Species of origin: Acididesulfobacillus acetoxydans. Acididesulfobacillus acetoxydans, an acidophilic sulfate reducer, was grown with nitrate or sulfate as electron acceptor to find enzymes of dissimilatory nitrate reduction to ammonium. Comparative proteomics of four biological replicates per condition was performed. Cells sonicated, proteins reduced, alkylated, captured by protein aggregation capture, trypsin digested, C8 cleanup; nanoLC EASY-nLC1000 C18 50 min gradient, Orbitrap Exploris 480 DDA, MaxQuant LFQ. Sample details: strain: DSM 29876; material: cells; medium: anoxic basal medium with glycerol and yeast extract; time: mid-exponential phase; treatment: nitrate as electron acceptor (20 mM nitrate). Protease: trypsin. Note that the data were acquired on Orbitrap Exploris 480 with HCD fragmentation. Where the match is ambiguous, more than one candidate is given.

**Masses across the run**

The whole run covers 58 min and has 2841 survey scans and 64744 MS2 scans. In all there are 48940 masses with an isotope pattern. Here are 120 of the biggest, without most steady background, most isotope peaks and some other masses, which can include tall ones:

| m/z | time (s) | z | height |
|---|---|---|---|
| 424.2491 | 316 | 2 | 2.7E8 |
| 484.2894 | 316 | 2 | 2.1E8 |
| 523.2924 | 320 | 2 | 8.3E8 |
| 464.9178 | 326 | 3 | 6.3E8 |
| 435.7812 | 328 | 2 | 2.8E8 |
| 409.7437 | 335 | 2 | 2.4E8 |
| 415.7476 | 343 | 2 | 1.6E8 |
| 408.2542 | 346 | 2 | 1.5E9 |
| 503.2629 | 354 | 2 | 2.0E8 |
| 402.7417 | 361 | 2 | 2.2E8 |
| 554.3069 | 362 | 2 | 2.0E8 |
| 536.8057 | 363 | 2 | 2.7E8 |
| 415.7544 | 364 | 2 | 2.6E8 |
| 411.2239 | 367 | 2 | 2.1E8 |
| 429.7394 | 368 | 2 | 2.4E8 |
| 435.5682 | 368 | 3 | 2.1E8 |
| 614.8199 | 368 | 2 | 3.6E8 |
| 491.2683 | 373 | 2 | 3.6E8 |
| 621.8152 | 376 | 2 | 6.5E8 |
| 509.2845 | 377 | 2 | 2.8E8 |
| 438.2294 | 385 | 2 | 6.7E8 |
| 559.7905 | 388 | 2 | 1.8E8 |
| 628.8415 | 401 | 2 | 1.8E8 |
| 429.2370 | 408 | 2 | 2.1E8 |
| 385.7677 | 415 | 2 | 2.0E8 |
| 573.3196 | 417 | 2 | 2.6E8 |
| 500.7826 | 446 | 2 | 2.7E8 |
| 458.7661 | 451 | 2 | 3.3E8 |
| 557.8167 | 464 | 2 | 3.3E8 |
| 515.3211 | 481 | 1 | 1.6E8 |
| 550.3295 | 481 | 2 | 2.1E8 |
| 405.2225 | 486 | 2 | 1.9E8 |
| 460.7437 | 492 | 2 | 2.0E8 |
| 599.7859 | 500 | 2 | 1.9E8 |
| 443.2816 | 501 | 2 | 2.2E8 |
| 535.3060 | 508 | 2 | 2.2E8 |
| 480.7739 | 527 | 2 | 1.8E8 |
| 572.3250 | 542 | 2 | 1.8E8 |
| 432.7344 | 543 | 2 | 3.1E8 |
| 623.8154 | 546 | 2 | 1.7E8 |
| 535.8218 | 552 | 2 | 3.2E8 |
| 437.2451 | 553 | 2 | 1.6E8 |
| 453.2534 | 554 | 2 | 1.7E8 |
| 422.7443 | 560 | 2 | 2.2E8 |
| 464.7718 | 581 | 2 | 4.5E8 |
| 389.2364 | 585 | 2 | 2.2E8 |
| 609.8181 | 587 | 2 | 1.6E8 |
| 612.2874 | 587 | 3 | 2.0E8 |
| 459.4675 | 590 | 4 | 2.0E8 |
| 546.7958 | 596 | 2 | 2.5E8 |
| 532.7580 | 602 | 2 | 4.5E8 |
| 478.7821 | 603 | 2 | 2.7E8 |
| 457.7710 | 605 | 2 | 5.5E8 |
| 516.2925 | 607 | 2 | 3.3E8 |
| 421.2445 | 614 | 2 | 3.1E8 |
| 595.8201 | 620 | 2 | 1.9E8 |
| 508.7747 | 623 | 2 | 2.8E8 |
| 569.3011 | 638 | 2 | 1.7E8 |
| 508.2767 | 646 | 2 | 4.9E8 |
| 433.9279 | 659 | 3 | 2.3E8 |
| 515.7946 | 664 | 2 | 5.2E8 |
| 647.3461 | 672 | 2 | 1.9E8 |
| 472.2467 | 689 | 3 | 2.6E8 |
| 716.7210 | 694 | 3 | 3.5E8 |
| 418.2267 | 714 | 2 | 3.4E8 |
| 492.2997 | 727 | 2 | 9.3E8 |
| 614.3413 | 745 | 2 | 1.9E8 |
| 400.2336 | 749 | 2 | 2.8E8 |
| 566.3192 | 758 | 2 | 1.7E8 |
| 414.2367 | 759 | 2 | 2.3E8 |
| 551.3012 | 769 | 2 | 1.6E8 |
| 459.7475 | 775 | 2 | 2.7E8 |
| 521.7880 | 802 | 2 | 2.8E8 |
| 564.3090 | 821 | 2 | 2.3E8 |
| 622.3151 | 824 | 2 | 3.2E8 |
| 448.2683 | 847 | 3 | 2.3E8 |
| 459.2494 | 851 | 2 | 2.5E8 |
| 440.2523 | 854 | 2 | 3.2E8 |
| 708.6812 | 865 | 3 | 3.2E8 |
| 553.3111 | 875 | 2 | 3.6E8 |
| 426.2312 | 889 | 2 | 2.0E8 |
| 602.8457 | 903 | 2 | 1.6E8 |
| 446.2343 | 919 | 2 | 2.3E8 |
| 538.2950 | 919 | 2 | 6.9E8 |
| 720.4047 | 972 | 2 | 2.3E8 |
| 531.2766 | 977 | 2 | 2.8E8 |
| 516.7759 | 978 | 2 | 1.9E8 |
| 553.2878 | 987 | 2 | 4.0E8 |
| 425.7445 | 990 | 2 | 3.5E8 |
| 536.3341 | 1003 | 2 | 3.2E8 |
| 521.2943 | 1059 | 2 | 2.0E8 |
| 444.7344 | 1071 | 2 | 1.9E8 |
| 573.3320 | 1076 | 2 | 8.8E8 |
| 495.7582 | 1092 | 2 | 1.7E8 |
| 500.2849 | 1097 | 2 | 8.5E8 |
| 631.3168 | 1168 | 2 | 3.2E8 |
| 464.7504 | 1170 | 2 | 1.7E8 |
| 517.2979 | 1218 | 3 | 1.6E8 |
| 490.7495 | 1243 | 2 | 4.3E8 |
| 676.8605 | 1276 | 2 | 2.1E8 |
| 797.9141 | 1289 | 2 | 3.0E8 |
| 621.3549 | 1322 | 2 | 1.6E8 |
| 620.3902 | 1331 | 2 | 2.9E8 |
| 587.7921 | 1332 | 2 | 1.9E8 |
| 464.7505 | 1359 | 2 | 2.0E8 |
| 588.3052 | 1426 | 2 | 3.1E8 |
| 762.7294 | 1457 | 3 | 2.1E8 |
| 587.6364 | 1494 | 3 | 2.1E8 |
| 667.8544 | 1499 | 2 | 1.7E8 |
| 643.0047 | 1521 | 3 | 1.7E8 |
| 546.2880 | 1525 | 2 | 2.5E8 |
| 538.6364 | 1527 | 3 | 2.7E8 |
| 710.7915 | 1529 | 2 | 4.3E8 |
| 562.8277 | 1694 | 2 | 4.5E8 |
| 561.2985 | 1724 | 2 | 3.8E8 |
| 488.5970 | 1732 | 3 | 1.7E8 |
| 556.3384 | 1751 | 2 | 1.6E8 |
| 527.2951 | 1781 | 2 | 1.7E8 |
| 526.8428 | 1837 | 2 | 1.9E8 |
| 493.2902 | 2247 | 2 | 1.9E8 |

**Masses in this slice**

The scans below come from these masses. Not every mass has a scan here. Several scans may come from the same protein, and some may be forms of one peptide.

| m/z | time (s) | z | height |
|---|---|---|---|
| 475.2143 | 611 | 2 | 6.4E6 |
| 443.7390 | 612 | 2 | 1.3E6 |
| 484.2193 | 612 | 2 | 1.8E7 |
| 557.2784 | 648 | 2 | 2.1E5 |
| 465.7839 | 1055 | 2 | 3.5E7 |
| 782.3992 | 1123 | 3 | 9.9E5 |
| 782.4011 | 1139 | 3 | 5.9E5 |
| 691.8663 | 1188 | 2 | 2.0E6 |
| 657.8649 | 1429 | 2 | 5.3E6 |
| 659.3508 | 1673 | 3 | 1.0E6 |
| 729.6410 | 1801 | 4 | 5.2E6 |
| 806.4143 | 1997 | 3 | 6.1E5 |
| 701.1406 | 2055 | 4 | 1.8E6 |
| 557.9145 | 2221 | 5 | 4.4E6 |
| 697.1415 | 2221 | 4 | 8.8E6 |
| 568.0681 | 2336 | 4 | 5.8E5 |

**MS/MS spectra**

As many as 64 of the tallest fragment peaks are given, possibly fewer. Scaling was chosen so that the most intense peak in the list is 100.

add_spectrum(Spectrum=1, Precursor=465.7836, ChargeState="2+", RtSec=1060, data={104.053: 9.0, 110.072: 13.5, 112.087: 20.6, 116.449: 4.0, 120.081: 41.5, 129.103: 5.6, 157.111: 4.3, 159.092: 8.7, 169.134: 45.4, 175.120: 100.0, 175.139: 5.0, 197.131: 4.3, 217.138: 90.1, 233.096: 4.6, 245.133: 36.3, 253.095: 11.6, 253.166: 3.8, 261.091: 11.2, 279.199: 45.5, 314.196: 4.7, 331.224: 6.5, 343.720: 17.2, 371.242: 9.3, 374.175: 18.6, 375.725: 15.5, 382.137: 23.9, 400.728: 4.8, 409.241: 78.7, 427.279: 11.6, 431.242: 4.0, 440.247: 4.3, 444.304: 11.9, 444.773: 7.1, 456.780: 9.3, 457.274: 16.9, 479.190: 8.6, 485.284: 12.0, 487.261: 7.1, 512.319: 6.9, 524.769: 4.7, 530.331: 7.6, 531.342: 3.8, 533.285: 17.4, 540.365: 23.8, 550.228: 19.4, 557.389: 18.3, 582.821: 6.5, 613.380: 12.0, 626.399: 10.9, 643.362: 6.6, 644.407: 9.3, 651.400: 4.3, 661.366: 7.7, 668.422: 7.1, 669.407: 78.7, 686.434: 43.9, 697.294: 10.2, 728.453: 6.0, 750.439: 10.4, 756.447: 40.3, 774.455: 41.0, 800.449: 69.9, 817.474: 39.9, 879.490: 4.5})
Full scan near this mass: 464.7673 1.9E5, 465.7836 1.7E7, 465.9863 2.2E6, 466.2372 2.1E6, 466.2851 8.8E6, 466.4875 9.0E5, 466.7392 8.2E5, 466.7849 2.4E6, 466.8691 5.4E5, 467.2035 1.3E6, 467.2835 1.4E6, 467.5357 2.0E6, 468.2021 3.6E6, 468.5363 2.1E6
Best candidate: IMELLRR [99%]
What each peak is:
  104.05 immonium M
  112.09 immonium R-NH3
  157.11 y1-H2O
  175.12 y1
  217.14 a2
  233.10 ME-CO internal
  245.13 b2
  261.09 ME internal
  279.20 y4++
  314.20 y2-NH3
  331.22 y2
  343.72 y5++
  374.18 b3
  400.73 y6-NH3++
  409.24 y6++
  427.28 y3-NH3
  444.30 y3
  456.78 precursor-H2O++
  457.27 precursor-NH3++
  487.26 b4
  512.32 ELLR internal
  540.37 y4-NH3
  557.39 y4
  668.42 y5-H2O
  669.41 y5-NH3
  686.43 y5
  728.45 a6
  756.45 b6
  800.45 y6-NH3
  817.47 y6
Likely interfering peptide: DHEPAFVWEHKNPVR [z=4] - b2 253.10, y3 371.24, b3 382.14, b4 479.19, y4 485.28, b5 550.23, y5 613.38, b6 697.29, y6 750.44

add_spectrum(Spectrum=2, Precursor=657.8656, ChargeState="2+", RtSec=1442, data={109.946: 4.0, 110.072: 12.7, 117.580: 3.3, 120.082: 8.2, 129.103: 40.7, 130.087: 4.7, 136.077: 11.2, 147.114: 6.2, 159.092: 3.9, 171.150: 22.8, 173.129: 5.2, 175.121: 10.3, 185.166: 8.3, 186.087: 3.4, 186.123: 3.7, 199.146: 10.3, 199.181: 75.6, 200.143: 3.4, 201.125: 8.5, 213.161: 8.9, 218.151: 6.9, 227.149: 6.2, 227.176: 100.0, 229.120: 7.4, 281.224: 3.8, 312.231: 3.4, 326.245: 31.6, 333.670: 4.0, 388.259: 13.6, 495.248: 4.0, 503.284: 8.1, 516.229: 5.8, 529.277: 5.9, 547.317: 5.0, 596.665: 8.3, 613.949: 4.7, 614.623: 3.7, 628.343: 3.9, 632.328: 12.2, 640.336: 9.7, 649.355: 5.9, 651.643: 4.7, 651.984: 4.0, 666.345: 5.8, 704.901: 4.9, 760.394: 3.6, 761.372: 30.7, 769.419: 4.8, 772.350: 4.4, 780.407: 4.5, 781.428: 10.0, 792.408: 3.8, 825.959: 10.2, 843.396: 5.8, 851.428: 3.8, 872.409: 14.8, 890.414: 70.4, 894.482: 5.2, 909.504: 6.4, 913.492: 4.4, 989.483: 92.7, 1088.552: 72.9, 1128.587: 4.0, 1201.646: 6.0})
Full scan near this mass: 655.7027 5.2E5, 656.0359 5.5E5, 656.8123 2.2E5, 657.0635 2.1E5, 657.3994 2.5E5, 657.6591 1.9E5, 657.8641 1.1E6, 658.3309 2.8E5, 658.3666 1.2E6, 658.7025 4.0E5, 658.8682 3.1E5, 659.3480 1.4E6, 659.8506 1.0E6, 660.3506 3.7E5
Best candidate: LLVVEEEDGLAK [99%]
What each peak is:
  129.10 y1-H2O
  130.09 y1-NH3
  147.11 y1
  171.15 VV-CO internal
  185.17 LV-CO internal
  199.15 VV internal
  199.18 a2
  201.13 y2-NH3
  213.16 LV internal
  218.15 y2
  227.18 b2
  229.12 VE internal
  312.23 LVV internal
  326.25 b3
  388.26 y4
  495.25 y9++
  503.28 y5
  632.33 y6
  649.36 precursor-NH3++
  761.37 y7
  872.41 y8-H2O
  890.41 y8
  989.48 y9
  1088.55 y10
  1201.65 y11

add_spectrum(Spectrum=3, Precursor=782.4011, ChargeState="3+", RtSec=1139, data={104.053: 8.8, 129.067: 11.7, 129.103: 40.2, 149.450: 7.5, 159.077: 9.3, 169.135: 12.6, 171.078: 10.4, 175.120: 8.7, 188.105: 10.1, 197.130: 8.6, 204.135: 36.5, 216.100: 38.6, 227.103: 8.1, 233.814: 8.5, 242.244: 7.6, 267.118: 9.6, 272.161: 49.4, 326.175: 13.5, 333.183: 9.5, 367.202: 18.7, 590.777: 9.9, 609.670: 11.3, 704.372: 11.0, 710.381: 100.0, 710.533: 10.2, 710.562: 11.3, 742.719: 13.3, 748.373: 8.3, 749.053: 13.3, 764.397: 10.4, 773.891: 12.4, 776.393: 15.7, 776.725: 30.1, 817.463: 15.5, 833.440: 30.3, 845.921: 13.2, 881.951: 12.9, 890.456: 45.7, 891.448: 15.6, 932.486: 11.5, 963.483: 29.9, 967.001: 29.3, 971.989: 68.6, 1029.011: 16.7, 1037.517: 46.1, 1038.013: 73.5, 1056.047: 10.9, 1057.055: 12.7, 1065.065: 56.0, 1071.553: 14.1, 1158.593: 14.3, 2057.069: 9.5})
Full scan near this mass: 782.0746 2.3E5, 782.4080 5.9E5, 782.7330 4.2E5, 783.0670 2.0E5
Best candidate: TGIMYNTGEGGLHKDLYKYGK [90%]
What each peak is:
  104.05 immonium M
  129.10 y1-H2O
  159.08 b2
  204.14 y2
  272.16 b3
  367.20 y3
  776.39 precursor-H2O+++
  776.73 precursor-NH3+++
  833.44 y15++
  881.95 y16-NH3++
  890.46 y16++
  963.48 y17-NH3++
  971.99 y17++
  1029.01 y18-NH3++
  1037.52 y18++
  1038.01 y18++ M+1

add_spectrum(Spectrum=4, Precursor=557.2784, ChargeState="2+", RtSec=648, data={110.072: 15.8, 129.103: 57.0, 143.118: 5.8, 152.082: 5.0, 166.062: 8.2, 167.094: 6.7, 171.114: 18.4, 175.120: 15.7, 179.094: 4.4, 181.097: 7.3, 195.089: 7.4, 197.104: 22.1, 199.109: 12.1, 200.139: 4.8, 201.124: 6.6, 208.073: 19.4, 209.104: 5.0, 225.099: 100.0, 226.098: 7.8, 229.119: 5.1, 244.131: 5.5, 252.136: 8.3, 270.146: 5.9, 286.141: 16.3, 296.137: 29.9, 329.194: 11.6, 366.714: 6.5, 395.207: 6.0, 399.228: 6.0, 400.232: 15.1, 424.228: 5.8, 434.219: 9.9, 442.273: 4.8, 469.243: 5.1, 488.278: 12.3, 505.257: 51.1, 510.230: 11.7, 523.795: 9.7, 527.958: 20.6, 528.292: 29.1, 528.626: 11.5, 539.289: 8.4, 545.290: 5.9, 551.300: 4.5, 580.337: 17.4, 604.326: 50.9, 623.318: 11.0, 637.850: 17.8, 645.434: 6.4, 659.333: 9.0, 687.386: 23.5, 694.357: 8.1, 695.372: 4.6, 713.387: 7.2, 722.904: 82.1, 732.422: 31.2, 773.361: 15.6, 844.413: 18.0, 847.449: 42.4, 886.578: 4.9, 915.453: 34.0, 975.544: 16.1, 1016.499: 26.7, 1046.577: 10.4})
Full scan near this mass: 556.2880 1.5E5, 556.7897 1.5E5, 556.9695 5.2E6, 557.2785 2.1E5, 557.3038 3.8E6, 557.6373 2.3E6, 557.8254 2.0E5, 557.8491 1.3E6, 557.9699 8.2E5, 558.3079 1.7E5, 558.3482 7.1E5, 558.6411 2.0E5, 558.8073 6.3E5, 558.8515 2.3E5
Best candidate: PTAANMQPQR [99%]
What each peak is:
  171.11 a2
  175.12 y1
  181.10 b2-H2O
  199.11 b2
  244.13 TAA internal
  252.14 b3-H2O
  270.15 b3
  400.23 y3
  528.29 y4
  659.33 y5
  844.41 y7
  915.45 y8
  1016.50 y9

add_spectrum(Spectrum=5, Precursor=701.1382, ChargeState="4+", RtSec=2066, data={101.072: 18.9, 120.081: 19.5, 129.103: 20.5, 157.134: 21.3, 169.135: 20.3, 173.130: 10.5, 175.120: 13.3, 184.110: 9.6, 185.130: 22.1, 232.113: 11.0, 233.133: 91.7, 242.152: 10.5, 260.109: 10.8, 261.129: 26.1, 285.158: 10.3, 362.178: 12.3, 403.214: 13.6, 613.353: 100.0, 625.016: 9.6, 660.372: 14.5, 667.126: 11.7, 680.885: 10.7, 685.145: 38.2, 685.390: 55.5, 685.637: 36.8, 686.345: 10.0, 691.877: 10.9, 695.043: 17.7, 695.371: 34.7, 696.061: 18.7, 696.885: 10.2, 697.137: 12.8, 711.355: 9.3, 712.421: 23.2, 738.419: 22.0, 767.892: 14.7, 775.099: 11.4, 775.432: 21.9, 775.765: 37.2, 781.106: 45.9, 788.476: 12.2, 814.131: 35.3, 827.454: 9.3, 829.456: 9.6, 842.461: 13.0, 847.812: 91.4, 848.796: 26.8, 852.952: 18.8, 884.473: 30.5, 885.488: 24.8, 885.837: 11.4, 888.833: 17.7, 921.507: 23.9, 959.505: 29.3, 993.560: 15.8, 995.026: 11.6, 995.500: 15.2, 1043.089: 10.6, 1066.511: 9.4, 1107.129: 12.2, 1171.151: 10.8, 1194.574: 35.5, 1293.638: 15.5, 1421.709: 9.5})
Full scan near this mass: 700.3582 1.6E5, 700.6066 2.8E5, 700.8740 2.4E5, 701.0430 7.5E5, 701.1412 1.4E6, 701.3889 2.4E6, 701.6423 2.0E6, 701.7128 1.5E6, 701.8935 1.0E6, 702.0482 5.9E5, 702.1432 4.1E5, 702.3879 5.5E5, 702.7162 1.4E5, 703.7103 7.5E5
Best candidate: M[Oxidation]ITVQQVITDRDTLAQALKDKIER [90%]
What each peak is:
  101.07 immonium Q
  175.12 y1
  233.13 a2
  261.13 b2
  362.18 b3
  625.02 y16+++
  660.37 y5
  685.15 precursor-CH4SO++++
  685.39 precursor-CH4SO++++ M+1
  685.64 precursor-CH4SO++++ M+2
  696.89 precursor-NH3++++
  697.14 precursor-NH3++++ M+1
  738.42 y19+++
  781.11 y20+++
  788.48 y6
  814.13 y21+++
  842.46 b15-H2O++
  847.81 y22+++
  993.56 y17++
  1043.09 y18++
  1107.13 y19++
  1171.15 y20++
Likely interfering peptide: QMFAQLKEQLGDVPLPMR [z=3] - b2 260.11, y3 403.21, y5 613.35, y6 712.42, y7 827.45, y8 884.47

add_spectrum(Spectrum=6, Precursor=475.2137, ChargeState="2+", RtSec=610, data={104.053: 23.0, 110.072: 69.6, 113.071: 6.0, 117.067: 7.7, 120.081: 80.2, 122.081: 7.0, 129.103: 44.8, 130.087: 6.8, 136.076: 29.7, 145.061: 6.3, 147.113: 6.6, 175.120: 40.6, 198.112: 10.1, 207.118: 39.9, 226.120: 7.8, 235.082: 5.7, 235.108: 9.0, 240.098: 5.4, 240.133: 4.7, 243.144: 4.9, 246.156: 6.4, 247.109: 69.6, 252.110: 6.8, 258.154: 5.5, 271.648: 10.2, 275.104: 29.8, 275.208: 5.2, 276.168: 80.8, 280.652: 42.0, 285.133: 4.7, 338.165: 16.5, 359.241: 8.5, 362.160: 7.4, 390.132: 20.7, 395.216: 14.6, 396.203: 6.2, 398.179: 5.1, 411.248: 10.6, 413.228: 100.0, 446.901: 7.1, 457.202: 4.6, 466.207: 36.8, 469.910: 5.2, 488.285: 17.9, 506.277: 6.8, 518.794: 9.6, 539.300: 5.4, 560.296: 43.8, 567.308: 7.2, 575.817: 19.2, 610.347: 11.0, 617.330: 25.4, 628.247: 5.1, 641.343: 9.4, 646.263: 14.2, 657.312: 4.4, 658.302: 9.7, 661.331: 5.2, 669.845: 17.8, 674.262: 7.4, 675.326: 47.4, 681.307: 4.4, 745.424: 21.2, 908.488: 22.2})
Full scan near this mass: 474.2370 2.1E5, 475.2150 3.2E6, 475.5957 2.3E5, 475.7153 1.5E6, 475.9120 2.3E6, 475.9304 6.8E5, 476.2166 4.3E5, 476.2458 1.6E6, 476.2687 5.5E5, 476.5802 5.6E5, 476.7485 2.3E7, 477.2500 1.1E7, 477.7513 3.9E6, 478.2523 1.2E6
Best candidate: [Glu->pyro-Glu]-EYDFHTR [75%]
What each peak is:
  110.07 immonium H
  120.08 immonium F
  136.08 immonium Y
  175.12 y1
  247.11 a2
  258.15 y2-H2O
  271.65 y4-H2O++
  275.10 b2
  276.17 y2
  280.65 y4++
  338.17 y5++
  390.13 b3
  395.22 y3-H2O
  396.20 y3-NH3
  413.23 y3
  466.21 precursor-H2O++
  560.30 y4
  646.26 a5
  657.31 y5-H2O
  658.30 y5-NH3
  674.26 b5
  675.33 y5

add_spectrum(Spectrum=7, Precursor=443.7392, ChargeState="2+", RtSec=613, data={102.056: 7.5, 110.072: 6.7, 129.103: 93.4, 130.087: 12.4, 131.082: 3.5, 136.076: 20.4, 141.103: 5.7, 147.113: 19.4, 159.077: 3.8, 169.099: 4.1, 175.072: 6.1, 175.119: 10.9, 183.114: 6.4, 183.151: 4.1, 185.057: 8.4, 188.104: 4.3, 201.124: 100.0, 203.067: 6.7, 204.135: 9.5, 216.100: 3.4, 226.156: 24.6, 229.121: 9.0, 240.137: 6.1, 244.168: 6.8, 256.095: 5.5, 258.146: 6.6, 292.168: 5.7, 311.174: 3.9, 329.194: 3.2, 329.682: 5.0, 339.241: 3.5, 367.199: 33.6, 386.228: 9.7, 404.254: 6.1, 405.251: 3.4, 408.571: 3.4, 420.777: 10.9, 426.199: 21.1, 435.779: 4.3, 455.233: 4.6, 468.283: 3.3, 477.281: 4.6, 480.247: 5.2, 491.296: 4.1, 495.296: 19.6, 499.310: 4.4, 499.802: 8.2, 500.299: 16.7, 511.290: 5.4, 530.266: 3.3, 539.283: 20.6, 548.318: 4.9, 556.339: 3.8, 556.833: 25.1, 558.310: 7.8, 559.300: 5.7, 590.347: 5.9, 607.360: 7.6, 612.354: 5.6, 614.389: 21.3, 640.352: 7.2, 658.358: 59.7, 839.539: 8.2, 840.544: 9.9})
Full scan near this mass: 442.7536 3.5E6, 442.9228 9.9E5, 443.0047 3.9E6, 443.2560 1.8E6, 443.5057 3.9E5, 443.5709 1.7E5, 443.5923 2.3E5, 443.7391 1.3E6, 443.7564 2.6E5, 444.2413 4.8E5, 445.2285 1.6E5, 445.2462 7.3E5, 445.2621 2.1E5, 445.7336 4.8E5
Best candidate: DLYKYGK [99%]
What each peak is:
  129.10 y1-H2O
  130.09 y1-NH3
  136.08 immonium Y
  147.11 y1
  201.12 a2
  204.14 y2
  229.12 b2
  329.68 y5++
  367.20 y3
  386.23 y6++
  405.25 LYK internal
  455.23 YKY internal
  477.28 y4-H2O
  495.30 y4
  658.36 y5

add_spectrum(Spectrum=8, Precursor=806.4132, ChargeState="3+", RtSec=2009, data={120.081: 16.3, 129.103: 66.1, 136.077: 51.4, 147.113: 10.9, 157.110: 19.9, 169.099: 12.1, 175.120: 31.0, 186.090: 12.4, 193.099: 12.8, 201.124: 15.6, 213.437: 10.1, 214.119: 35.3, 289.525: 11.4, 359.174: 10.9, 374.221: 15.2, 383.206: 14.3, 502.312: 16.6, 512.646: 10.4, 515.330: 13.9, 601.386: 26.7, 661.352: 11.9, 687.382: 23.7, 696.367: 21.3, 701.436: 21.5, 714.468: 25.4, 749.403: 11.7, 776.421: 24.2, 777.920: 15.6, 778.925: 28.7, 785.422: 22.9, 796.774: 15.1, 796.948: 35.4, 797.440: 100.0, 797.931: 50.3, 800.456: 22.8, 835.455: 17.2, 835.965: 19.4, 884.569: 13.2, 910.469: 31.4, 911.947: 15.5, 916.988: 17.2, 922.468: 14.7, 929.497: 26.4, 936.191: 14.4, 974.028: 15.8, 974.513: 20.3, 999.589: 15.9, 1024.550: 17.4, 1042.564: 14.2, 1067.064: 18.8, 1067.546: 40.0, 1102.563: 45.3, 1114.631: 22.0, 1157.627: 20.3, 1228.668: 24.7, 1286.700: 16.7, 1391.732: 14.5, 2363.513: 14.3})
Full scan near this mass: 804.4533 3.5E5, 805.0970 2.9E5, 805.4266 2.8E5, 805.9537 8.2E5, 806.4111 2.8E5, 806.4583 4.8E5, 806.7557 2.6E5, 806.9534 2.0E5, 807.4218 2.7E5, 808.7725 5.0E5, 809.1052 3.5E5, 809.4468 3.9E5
Best candidate: VNAGENYIGDVKDIELGDLVQR [90%]
What each peak is:
  136.08 immonium Y
  157.11 y1-H2O
  175.12 y1
  214.12 b2
  515.33 y4
  687.38 y6
  778.93 y14++
  800.46 y7
  835.46 y15++
  916.99 y16++
  929.50 y8
  974.03 y17++
  1067.06 y19++
  1102.56 y20++
  1157.63 y10

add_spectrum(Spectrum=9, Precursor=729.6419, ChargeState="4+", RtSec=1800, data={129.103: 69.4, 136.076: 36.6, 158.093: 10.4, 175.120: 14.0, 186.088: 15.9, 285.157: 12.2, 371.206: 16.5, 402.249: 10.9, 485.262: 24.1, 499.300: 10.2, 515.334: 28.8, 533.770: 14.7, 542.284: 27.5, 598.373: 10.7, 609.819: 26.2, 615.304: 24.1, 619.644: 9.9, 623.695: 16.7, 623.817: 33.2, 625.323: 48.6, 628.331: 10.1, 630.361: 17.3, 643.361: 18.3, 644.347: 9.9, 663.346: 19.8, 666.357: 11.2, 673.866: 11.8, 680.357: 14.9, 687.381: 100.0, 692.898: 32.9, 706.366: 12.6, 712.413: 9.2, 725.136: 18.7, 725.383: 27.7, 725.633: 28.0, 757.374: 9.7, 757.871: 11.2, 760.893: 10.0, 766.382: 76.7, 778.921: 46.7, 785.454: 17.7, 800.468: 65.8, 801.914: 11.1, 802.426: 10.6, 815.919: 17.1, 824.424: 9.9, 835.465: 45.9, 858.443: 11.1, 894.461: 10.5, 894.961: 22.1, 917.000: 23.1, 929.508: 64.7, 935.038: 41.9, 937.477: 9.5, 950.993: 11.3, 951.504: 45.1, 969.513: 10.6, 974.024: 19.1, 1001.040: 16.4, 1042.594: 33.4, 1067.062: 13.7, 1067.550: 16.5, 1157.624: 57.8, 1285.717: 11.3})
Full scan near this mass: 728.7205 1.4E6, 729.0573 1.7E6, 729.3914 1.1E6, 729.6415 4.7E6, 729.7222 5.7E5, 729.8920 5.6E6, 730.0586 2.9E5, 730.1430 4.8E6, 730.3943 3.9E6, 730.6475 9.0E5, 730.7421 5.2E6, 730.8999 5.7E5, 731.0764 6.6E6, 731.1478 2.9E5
Compared with scan 8, the neutral mass is about 498.32 Da heavier. The peaks in common include that scan's y7, y8, y10, y14++, y15++, y16++, y17++ and y19++.
Best candidate: RVDKVNAGENYIGDVKDIELGDLVQR [99%]
What each peak is:
  136.08 immonium Y
  158.09 y1-NH3
  175.12 y1
  186.09 NA internal
  285.16 VNA internal
  371.21 b3
  402.25 y3
  485.26 b9++
  499.30 b4
  515.33 y4
  533.77 b10-NH3++
  542.28 b10++
  598.37 b5
  615.30 b11-NH3++
  623.82 b11++
  625.32 b17+++
  630.36 y5
  643.36 y11++
  680.36 b12++
  687.38 y6
  692.90 y12++
  712.41 b6
  725.14 precursor-H2O++++
  725.38 precursor-NH3++++
  725.63 precursor-NH3++++ M+1
  757.37 b14-H2O++
  757.87 b14-NH3++
  766.38 b14++
  778.92 y14++
  800.47 y7
  815.92 b15++
  835.47 y15++
  917.00 y16++
  929.51 y8
  937.48 b17++
  951.50 b9-H2O
  969.51 b9
  974.02 y17++
  1042.59 y9
  1067.06 y19++
  1157.62 y10
  1285.72 y11

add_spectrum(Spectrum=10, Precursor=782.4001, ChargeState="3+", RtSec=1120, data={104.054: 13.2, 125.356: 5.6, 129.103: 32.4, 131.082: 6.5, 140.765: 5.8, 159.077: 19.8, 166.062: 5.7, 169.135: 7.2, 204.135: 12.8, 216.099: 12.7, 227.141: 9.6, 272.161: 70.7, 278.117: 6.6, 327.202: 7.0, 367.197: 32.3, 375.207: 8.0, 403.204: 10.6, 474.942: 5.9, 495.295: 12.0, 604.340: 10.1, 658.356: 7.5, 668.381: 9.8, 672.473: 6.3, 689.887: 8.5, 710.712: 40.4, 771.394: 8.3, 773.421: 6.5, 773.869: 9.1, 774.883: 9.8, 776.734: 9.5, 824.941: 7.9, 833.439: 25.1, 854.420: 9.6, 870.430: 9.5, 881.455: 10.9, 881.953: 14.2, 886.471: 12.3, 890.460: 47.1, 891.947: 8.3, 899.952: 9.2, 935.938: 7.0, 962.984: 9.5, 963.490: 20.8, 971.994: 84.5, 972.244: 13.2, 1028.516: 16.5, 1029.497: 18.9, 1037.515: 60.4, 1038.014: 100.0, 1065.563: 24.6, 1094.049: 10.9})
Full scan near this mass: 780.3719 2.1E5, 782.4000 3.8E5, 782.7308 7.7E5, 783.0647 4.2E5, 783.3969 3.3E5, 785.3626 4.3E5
Same precursor as scan 3 and at about the same time. Shared peaks include scan 3's b2, b3, y2, y3, y15++, y16++, y17++ and y18++.
Best candidate: TGIMYNTGEGGLHKDLYKYGK [99%]
What each peak is:
  104.05 immonium M
  129.10 y1-H2O
  131.08 a2
  159.08 b2
  204.14 y2
  216.10 NT internal
  272.16 b3
  278.12 YN internal
  367.20 y3
  375.21 a4
  403.20 b4
  495.30 y4
  658.36 y5
  689.89 y12++
  833.44 y15++
  881.46 y16-H2O++
  881.95 y16-NH3++
  886.47 y7
  890.46 y16++
  962.98 y17-H2O++
  963.49 y17-NH3++
  971.99 y17++
  1028.52 y18-H2O++
  1037.52 y18++
  1038.01 y18++ M+1
  1094.05 y19++

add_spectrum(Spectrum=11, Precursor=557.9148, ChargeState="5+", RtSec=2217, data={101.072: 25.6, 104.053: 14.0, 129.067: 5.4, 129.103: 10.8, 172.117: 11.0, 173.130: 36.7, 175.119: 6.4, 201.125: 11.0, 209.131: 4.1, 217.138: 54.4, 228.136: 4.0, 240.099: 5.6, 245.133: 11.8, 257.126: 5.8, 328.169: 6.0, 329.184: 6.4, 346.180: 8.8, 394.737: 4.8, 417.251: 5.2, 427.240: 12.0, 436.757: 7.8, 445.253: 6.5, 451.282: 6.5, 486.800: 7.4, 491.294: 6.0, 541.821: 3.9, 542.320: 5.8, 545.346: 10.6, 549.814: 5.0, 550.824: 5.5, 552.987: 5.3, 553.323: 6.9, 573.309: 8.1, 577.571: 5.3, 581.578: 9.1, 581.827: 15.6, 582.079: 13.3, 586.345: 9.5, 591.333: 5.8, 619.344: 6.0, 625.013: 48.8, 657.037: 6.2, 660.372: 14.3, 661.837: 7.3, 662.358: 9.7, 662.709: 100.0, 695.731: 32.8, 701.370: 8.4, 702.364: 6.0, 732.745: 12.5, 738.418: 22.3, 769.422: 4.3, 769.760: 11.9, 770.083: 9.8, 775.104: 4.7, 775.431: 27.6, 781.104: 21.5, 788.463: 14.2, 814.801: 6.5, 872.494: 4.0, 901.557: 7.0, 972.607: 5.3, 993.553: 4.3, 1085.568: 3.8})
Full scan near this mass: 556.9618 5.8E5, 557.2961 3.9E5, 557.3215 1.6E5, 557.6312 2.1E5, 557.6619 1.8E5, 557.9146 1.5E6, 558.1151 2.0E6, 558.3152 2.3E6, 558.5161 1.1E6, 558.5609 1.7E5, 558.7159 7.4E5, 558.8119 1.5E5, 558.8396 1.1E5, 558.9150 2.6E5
Against scan 5, this peptide measures about 15.99 Da lighter. Recurring here: that scan's y1, y5, y6, y16+++, y17++, y19+++ and y20+++.
Best candidate: MITVQQVITDRDTLAQALKDKIER [99%]
What each peak is:
  101.07 immonium Q
  104.05 immonium M
  173.13 TV-CO internal
  175.12 y1
  201.13 TV internal
  209.13 y3++
  217.14 a2
  228.14 VQ internal
  245.13 b2
  257.13 QQ internal
  328.17 b3-H2O
  329.18 TVQ internal
  346.18 b3
  394.74 y6++
  417.25 y3
  427.24 b4-H2O
  445.25 b4
  451.28 y7++
  486.80 y8++
  541.82 y9-H2O++
  542.32 y9-NH3++
  545.35 y4
  550.82 y9++
  552.99 y14+++
  553.32 y14+++ M+1
  573.31 b5
  586.35 y10++
  591.33 y15+++
  625.01 y16+++
  660.37 y5
  662.71 y17+++
  695.73 y18+++
  701.37 b6
  738.42 y19+++
  781.10 y20+++
  788.46 y6
  901.56 y7
  972.61 y8
  993.55 y17++

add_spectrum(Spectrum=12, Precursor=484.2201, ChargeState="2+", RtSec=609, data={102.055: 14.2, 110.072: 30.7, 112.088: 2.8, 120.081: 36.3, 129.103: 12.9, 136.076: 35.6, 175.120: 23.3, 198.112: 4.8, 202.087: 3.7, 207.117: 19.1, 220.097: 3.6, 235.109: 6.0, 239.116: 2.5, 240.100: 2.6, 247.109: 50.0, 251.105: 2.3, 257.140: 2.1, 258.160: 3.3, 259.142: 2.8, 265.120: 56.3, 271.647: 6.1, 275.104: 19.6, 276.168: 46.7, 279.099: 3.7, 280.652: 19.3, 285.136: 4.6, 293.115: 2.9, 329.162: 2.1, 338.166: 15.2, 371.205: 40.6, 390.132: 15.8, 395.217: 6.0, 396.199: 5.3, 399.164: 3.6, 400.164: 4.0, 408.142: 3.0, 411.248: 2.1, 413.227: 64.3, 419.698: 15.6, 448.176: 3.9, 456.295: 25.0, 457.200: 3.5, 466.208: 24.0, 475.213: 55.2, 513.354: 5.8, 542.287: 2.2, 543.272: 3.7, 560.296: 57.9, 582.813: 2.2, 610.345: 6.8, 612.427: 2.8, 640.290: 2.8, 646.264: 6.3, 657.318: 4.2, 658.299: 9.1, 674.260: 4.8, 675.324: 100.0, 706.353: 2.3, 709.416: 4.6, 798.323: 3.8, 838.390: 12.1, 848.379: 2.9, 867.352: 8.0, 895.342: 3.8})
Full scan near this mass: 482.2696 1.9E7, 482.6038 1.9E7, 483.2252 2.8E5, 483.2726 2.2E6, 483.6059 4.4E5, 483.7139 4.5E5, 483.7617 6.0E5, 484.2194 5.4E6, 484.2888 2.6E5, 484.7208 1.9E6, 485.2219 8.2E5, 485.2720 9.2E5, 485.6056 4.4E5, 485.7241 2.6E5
Best candidate: EYDFHTR [99%]
What each peak is:
  102.06 a1
  110.07 immonium H
  112.09 immonium R-NH3
  120.08 immonium F
  136.08 immonium Y
  175.12 y1
  239.12 HT internal
  251.11 YD-CO internal
  257.14 FH-CO internal
  258.16 y2-H2O
  259.14 y2-NH3
  265.12 a2
  271.65 y4-H2O++
  275.10 b2-H2O
  276.17 y2
  279.10 YD internal
  280.65 y4++
  285.14 FH internal
  293.12 b2
  329.16 y5-H2O++
  338.17 y5++
  390.13 b3-H2O
  395.22 y3-H2O
  396.20 y3-NH3
  400.16 DFH internal
  408.14 b3
  413.23 y3
  419.70 y6++
  475.21 precursor-H2O++
  542.29 y4-H2O
  543.27 y4-NH3
  560.30 y4
  657.32 y5-H2O
  658.30 y5-NH3
  674.26 b5-H2O
  675.32 y5
  838.39 y6

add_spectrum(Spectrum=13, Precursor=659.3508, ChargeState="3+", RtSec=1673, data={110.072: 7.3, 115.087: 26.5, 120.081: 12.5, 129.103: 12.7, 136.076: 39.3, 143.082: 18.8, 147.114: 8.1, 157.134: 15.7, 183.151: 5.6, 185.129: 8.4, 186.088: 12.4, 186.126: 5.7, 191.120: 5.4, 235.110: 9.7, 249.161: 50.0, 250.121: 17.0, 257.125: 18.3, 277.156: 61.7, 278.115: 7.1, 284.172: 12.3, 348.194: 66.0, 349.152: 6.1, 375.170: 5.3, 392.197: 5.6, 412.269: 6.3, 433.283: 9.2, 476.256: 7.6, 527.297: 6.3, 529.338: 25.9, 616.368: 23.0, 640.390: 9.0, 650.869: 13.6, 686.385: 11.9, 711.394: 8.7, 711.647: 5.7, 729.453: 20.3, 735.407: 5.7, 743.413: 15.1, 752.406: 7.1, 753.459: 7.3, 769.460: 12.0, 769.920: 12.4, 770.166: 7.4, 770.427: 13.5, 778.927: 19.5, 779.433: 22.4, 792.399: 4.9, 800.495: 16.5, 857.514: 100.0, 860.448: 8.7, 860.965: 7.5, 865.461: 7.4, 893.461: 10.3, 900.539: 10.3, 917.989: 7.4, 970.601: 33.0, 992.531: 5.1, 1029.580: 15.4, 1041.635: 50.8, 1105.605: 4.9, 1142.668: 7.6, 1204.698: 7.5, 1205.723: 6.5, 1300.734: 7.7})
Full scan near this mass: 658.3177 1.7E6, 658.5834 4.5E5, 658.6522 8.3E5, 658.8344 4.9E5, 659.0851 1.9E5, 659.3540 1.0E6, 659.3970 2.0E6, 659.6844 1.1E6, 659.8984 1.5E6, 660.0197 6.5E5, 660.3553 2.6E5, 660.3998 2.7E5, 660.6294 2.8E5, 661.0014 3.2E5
Best candidate: AANYANAGTIEFLLDKHK [99%]
What each peak is:
  110.07 immonium H
  115.09 a2
  120.08 immonium F
  129.10 y1-H2O
  136.08 immonium Y
  143.08 b2
  147.11 y1
  257.13 b3
  284.17 y2
  349.15 ANY internal
  412.27 y3
  527.30 y4
  640.39 y5
  650.87 y11++
  686.39 y12++
  743.41 y13++
  753.46 y6
  769.92 y14-H2O++
  770.43 y14-NH3++
  778.93 y14++
  779.43 y14++ M+1
  860.45 y15++
  900.54 y7
  1029.58 y8
  1142.67 y9
  1300.73 y11
Likely interfering peptide: IYAIGALSPSVVK [z=2] - b2 277.16, b3 348.19, y5 529.34, y6 616.37, y7 729.45, y8 800.50, y9 857.51, y10 970.60, y11 1041.64, y12 1204.70

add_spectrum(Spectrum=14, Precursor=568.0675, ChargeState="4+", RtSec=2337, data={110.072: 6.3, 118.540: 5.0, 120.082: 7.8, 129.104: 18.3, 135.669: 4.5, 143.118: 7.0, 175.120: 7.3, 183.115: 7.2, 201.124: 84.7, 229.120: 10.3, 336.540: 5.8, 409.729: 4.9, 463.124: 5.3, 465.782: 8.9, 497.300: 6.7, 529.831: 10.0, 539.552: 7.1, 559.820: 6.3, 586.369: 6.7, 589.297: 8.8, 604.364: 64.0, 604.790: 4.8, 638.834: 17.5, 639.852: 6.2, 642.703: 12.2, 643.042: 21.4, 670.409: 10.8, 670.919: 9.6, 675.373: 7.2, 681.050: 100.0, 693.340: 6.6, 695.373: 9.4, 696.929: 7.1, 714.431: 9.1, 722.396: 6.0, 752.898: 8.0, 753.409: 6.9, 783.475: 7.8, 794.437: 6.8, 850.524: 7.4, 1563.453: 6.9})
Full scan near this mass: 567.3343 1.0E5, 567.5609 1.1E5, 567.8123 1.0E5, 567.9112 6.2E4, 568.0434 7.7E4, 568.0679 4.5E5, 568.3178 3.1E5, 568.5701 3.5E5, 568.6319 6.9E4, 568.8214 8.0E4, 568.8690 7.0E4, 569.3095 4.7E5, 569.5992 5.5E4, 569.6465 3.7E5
Best candidate: DIDDVRESPALKIMELLRR [90%]
What each peak is:
  175.12 y1
  201.12 a2
  229.12 b2
  465.78 y7++
  529.83 y8++
  586.37 y9++
  604.36 y15+++
  642.70 y16+++
  643.04 y16+++ M+1
  670.41 y11++
  681.05 y17+++

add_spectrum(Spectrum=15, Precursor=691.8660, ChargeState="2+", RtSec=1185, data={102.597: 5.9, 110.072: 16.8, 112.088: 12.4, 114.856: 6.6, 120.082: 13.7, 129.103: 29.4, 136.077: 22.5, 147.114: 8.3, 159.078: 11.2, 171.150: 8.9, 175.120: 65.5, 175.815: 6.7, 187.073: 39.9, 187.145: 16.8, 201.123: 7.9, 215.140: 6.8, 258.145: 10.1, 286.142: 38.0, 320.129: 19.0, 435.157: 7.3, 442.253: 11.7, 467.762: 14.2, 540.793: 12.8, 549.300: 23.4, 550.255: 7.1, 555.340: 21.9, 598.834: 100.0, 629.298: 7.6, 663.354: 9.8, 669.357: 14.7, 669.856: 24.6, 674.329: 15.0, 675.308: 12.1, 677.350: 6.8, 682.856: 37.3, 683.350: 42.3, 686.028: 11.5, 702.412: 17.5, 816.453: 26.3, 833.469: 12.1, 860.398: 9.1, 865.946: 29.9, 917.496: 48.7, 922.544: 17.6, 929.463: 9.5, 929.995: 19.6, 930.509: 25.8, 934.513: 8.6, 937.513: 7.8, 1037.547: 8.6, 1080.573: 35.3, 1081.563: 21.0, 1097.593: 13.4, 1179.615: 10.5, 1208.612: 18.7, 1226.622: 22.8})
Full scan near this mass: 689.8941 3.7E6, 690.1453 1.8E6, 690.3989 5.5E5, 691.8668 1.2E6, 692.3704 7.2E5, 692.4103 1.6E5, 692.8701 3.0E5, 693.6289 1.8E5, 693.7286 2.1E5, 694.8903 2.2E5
Best candidate: GEVYTNFIQRR [99%]
What each peak is:
  112.09 immonium R-NH3
  120.08 immonium F
  136.08 immonium Y
  159.08 a2
  175.12 y1
  187.07 b2
  258.15 a3
  286.14 b3
  442.25 y3-NH3
  467.76 y7++
  540.79 y8-NH3++
  549.30 y8++
  550.26 b5
  555.34 y4-NH3
  598.83 y9++
  663.35 y10++
  682.86 precursor-H2O++
  683.35 precursor-NH3++
  702.41 y5-NH3
  816.45 y6-NH3
  833.47 y6
  917.50 y7-NH3
  1080.57 y8-NH3
  1097.59 y8
  1208.61 b10

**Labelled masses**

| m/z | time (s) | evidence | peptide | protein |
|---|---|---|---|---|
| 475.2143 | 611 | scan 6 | [Glu->pyro-Glu]-EYDFHTR (uncertain) | UDP-N-acetyl-D-glucosamine 6-dehydrogenase (A0A8S0XUQ6), if the peptide is right |
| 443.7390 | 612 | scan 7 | DLYKYGK | glutamate synthase (NADPH) (A0A8S0W2H4) |
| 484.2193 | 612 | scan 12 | EYDFHTR | UDP-N-acetyl-D-glucosamine 6-dehydrogenase (A0A8S0XUQ6) |
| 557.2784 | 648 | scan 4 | PTAANMQPQR | Nitroreductase TM1586 (A0A8S0W8W6) |
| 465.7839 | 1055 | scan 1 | IMELLRR | UDP-N-acetyl-D-glucosamine 6-dehydrogenase (A0A8S0XUQ6) |
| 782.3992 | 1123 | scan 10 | TGIMYNTGEGGLHKDLYKYGK | glutamate synthase (NADPH) (A0A8S0W2H4) |
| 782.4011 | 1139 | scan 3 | TGIMYNTGEGGLHKDLYKYGK | glutamate synthase (NADPH) (A0A8S0W2H4) |
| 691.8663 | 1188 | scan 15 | GEVYTNFIQRR | Biotin carboxylase (A0A8S0WZR5) |
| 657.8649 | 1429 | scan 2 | LLVVEEEDGLAK | Nitroreductase TM1586 (A0A8S0W8W6) |
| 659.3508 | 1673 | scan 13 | AANYANAGTIEFLLDKHK | Biotin carboxylase (A0A8S0WZR5) |
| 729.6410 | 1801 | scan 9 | RVDKVNAGENYIGDVKDIELGDLVQR | UDP-N-acetyl-D-glucosamine 6-dehydrogenase (A0A8S0XUQ6) |
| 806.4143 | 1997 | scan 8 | VNAGENYIGDVKDIELGDLVQR | UDP-N-acetyl-D-glucosamine 6-dehydrogenase (A0A8S0XUQ6) |
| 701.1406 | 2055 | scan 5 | M[Oxidation]ITVQQVITDRDTLAQALKDKIER | UDP-N-acetyl-D-glucosamine 6-dehydrogenase (A0A8S0XUQ6) |
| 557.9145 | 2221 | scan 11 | MITVQQVITDRDTLAQALKDKIER | UDP-N-acetyl-D-glucosamine 6-dehydrogenase (A0A8S0XUQ6) |
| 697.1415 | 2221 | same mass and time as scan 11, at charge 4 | MITVQQVITDRDTLAQALKDKIER | UDP-N-acetyl-D-glucosamine 6-dehydrogenase (A0A8S0XUQ6) |
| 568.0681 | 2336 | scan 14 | DIDDVRESPALKIMELLRR | UDP-N-acetyl-D-glucosamine 6-dehydrogenase (A0A8S0XUQ6) |

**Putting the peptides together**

- Scans 1, 5, 8, 9, 11, 12 and 14: 6 peptides of UDP-N-acetyl-D-glucosamine 6-dehydrogenase (DEACI_0263, A0A8S0XUQ6). These scans cover residues 1-24, 61-86, 299-305 and 351-369 of its 451 residues. Scan 6 may belong here too.
- Scans 2 and 4: 2 peptides of Nitroreductase TM1586 (DEACI_2483, A0A8S0W8W6). These scans cover residues 37-58 of its 174 residues.
- Scans 3, 7 and 10: 2 peptides of glutamate synthase (NADPH) (DEACI_1341, A0A8S0W2H4). These scans cover residues 193-213 of its 500 residues.
- Scans 13 and 15: 2 peptides of Biotin carboxylase (DEACI_2501, A0A8S0WZR5). These scans cover residues 265-282 and 434-444 of its 448 residues.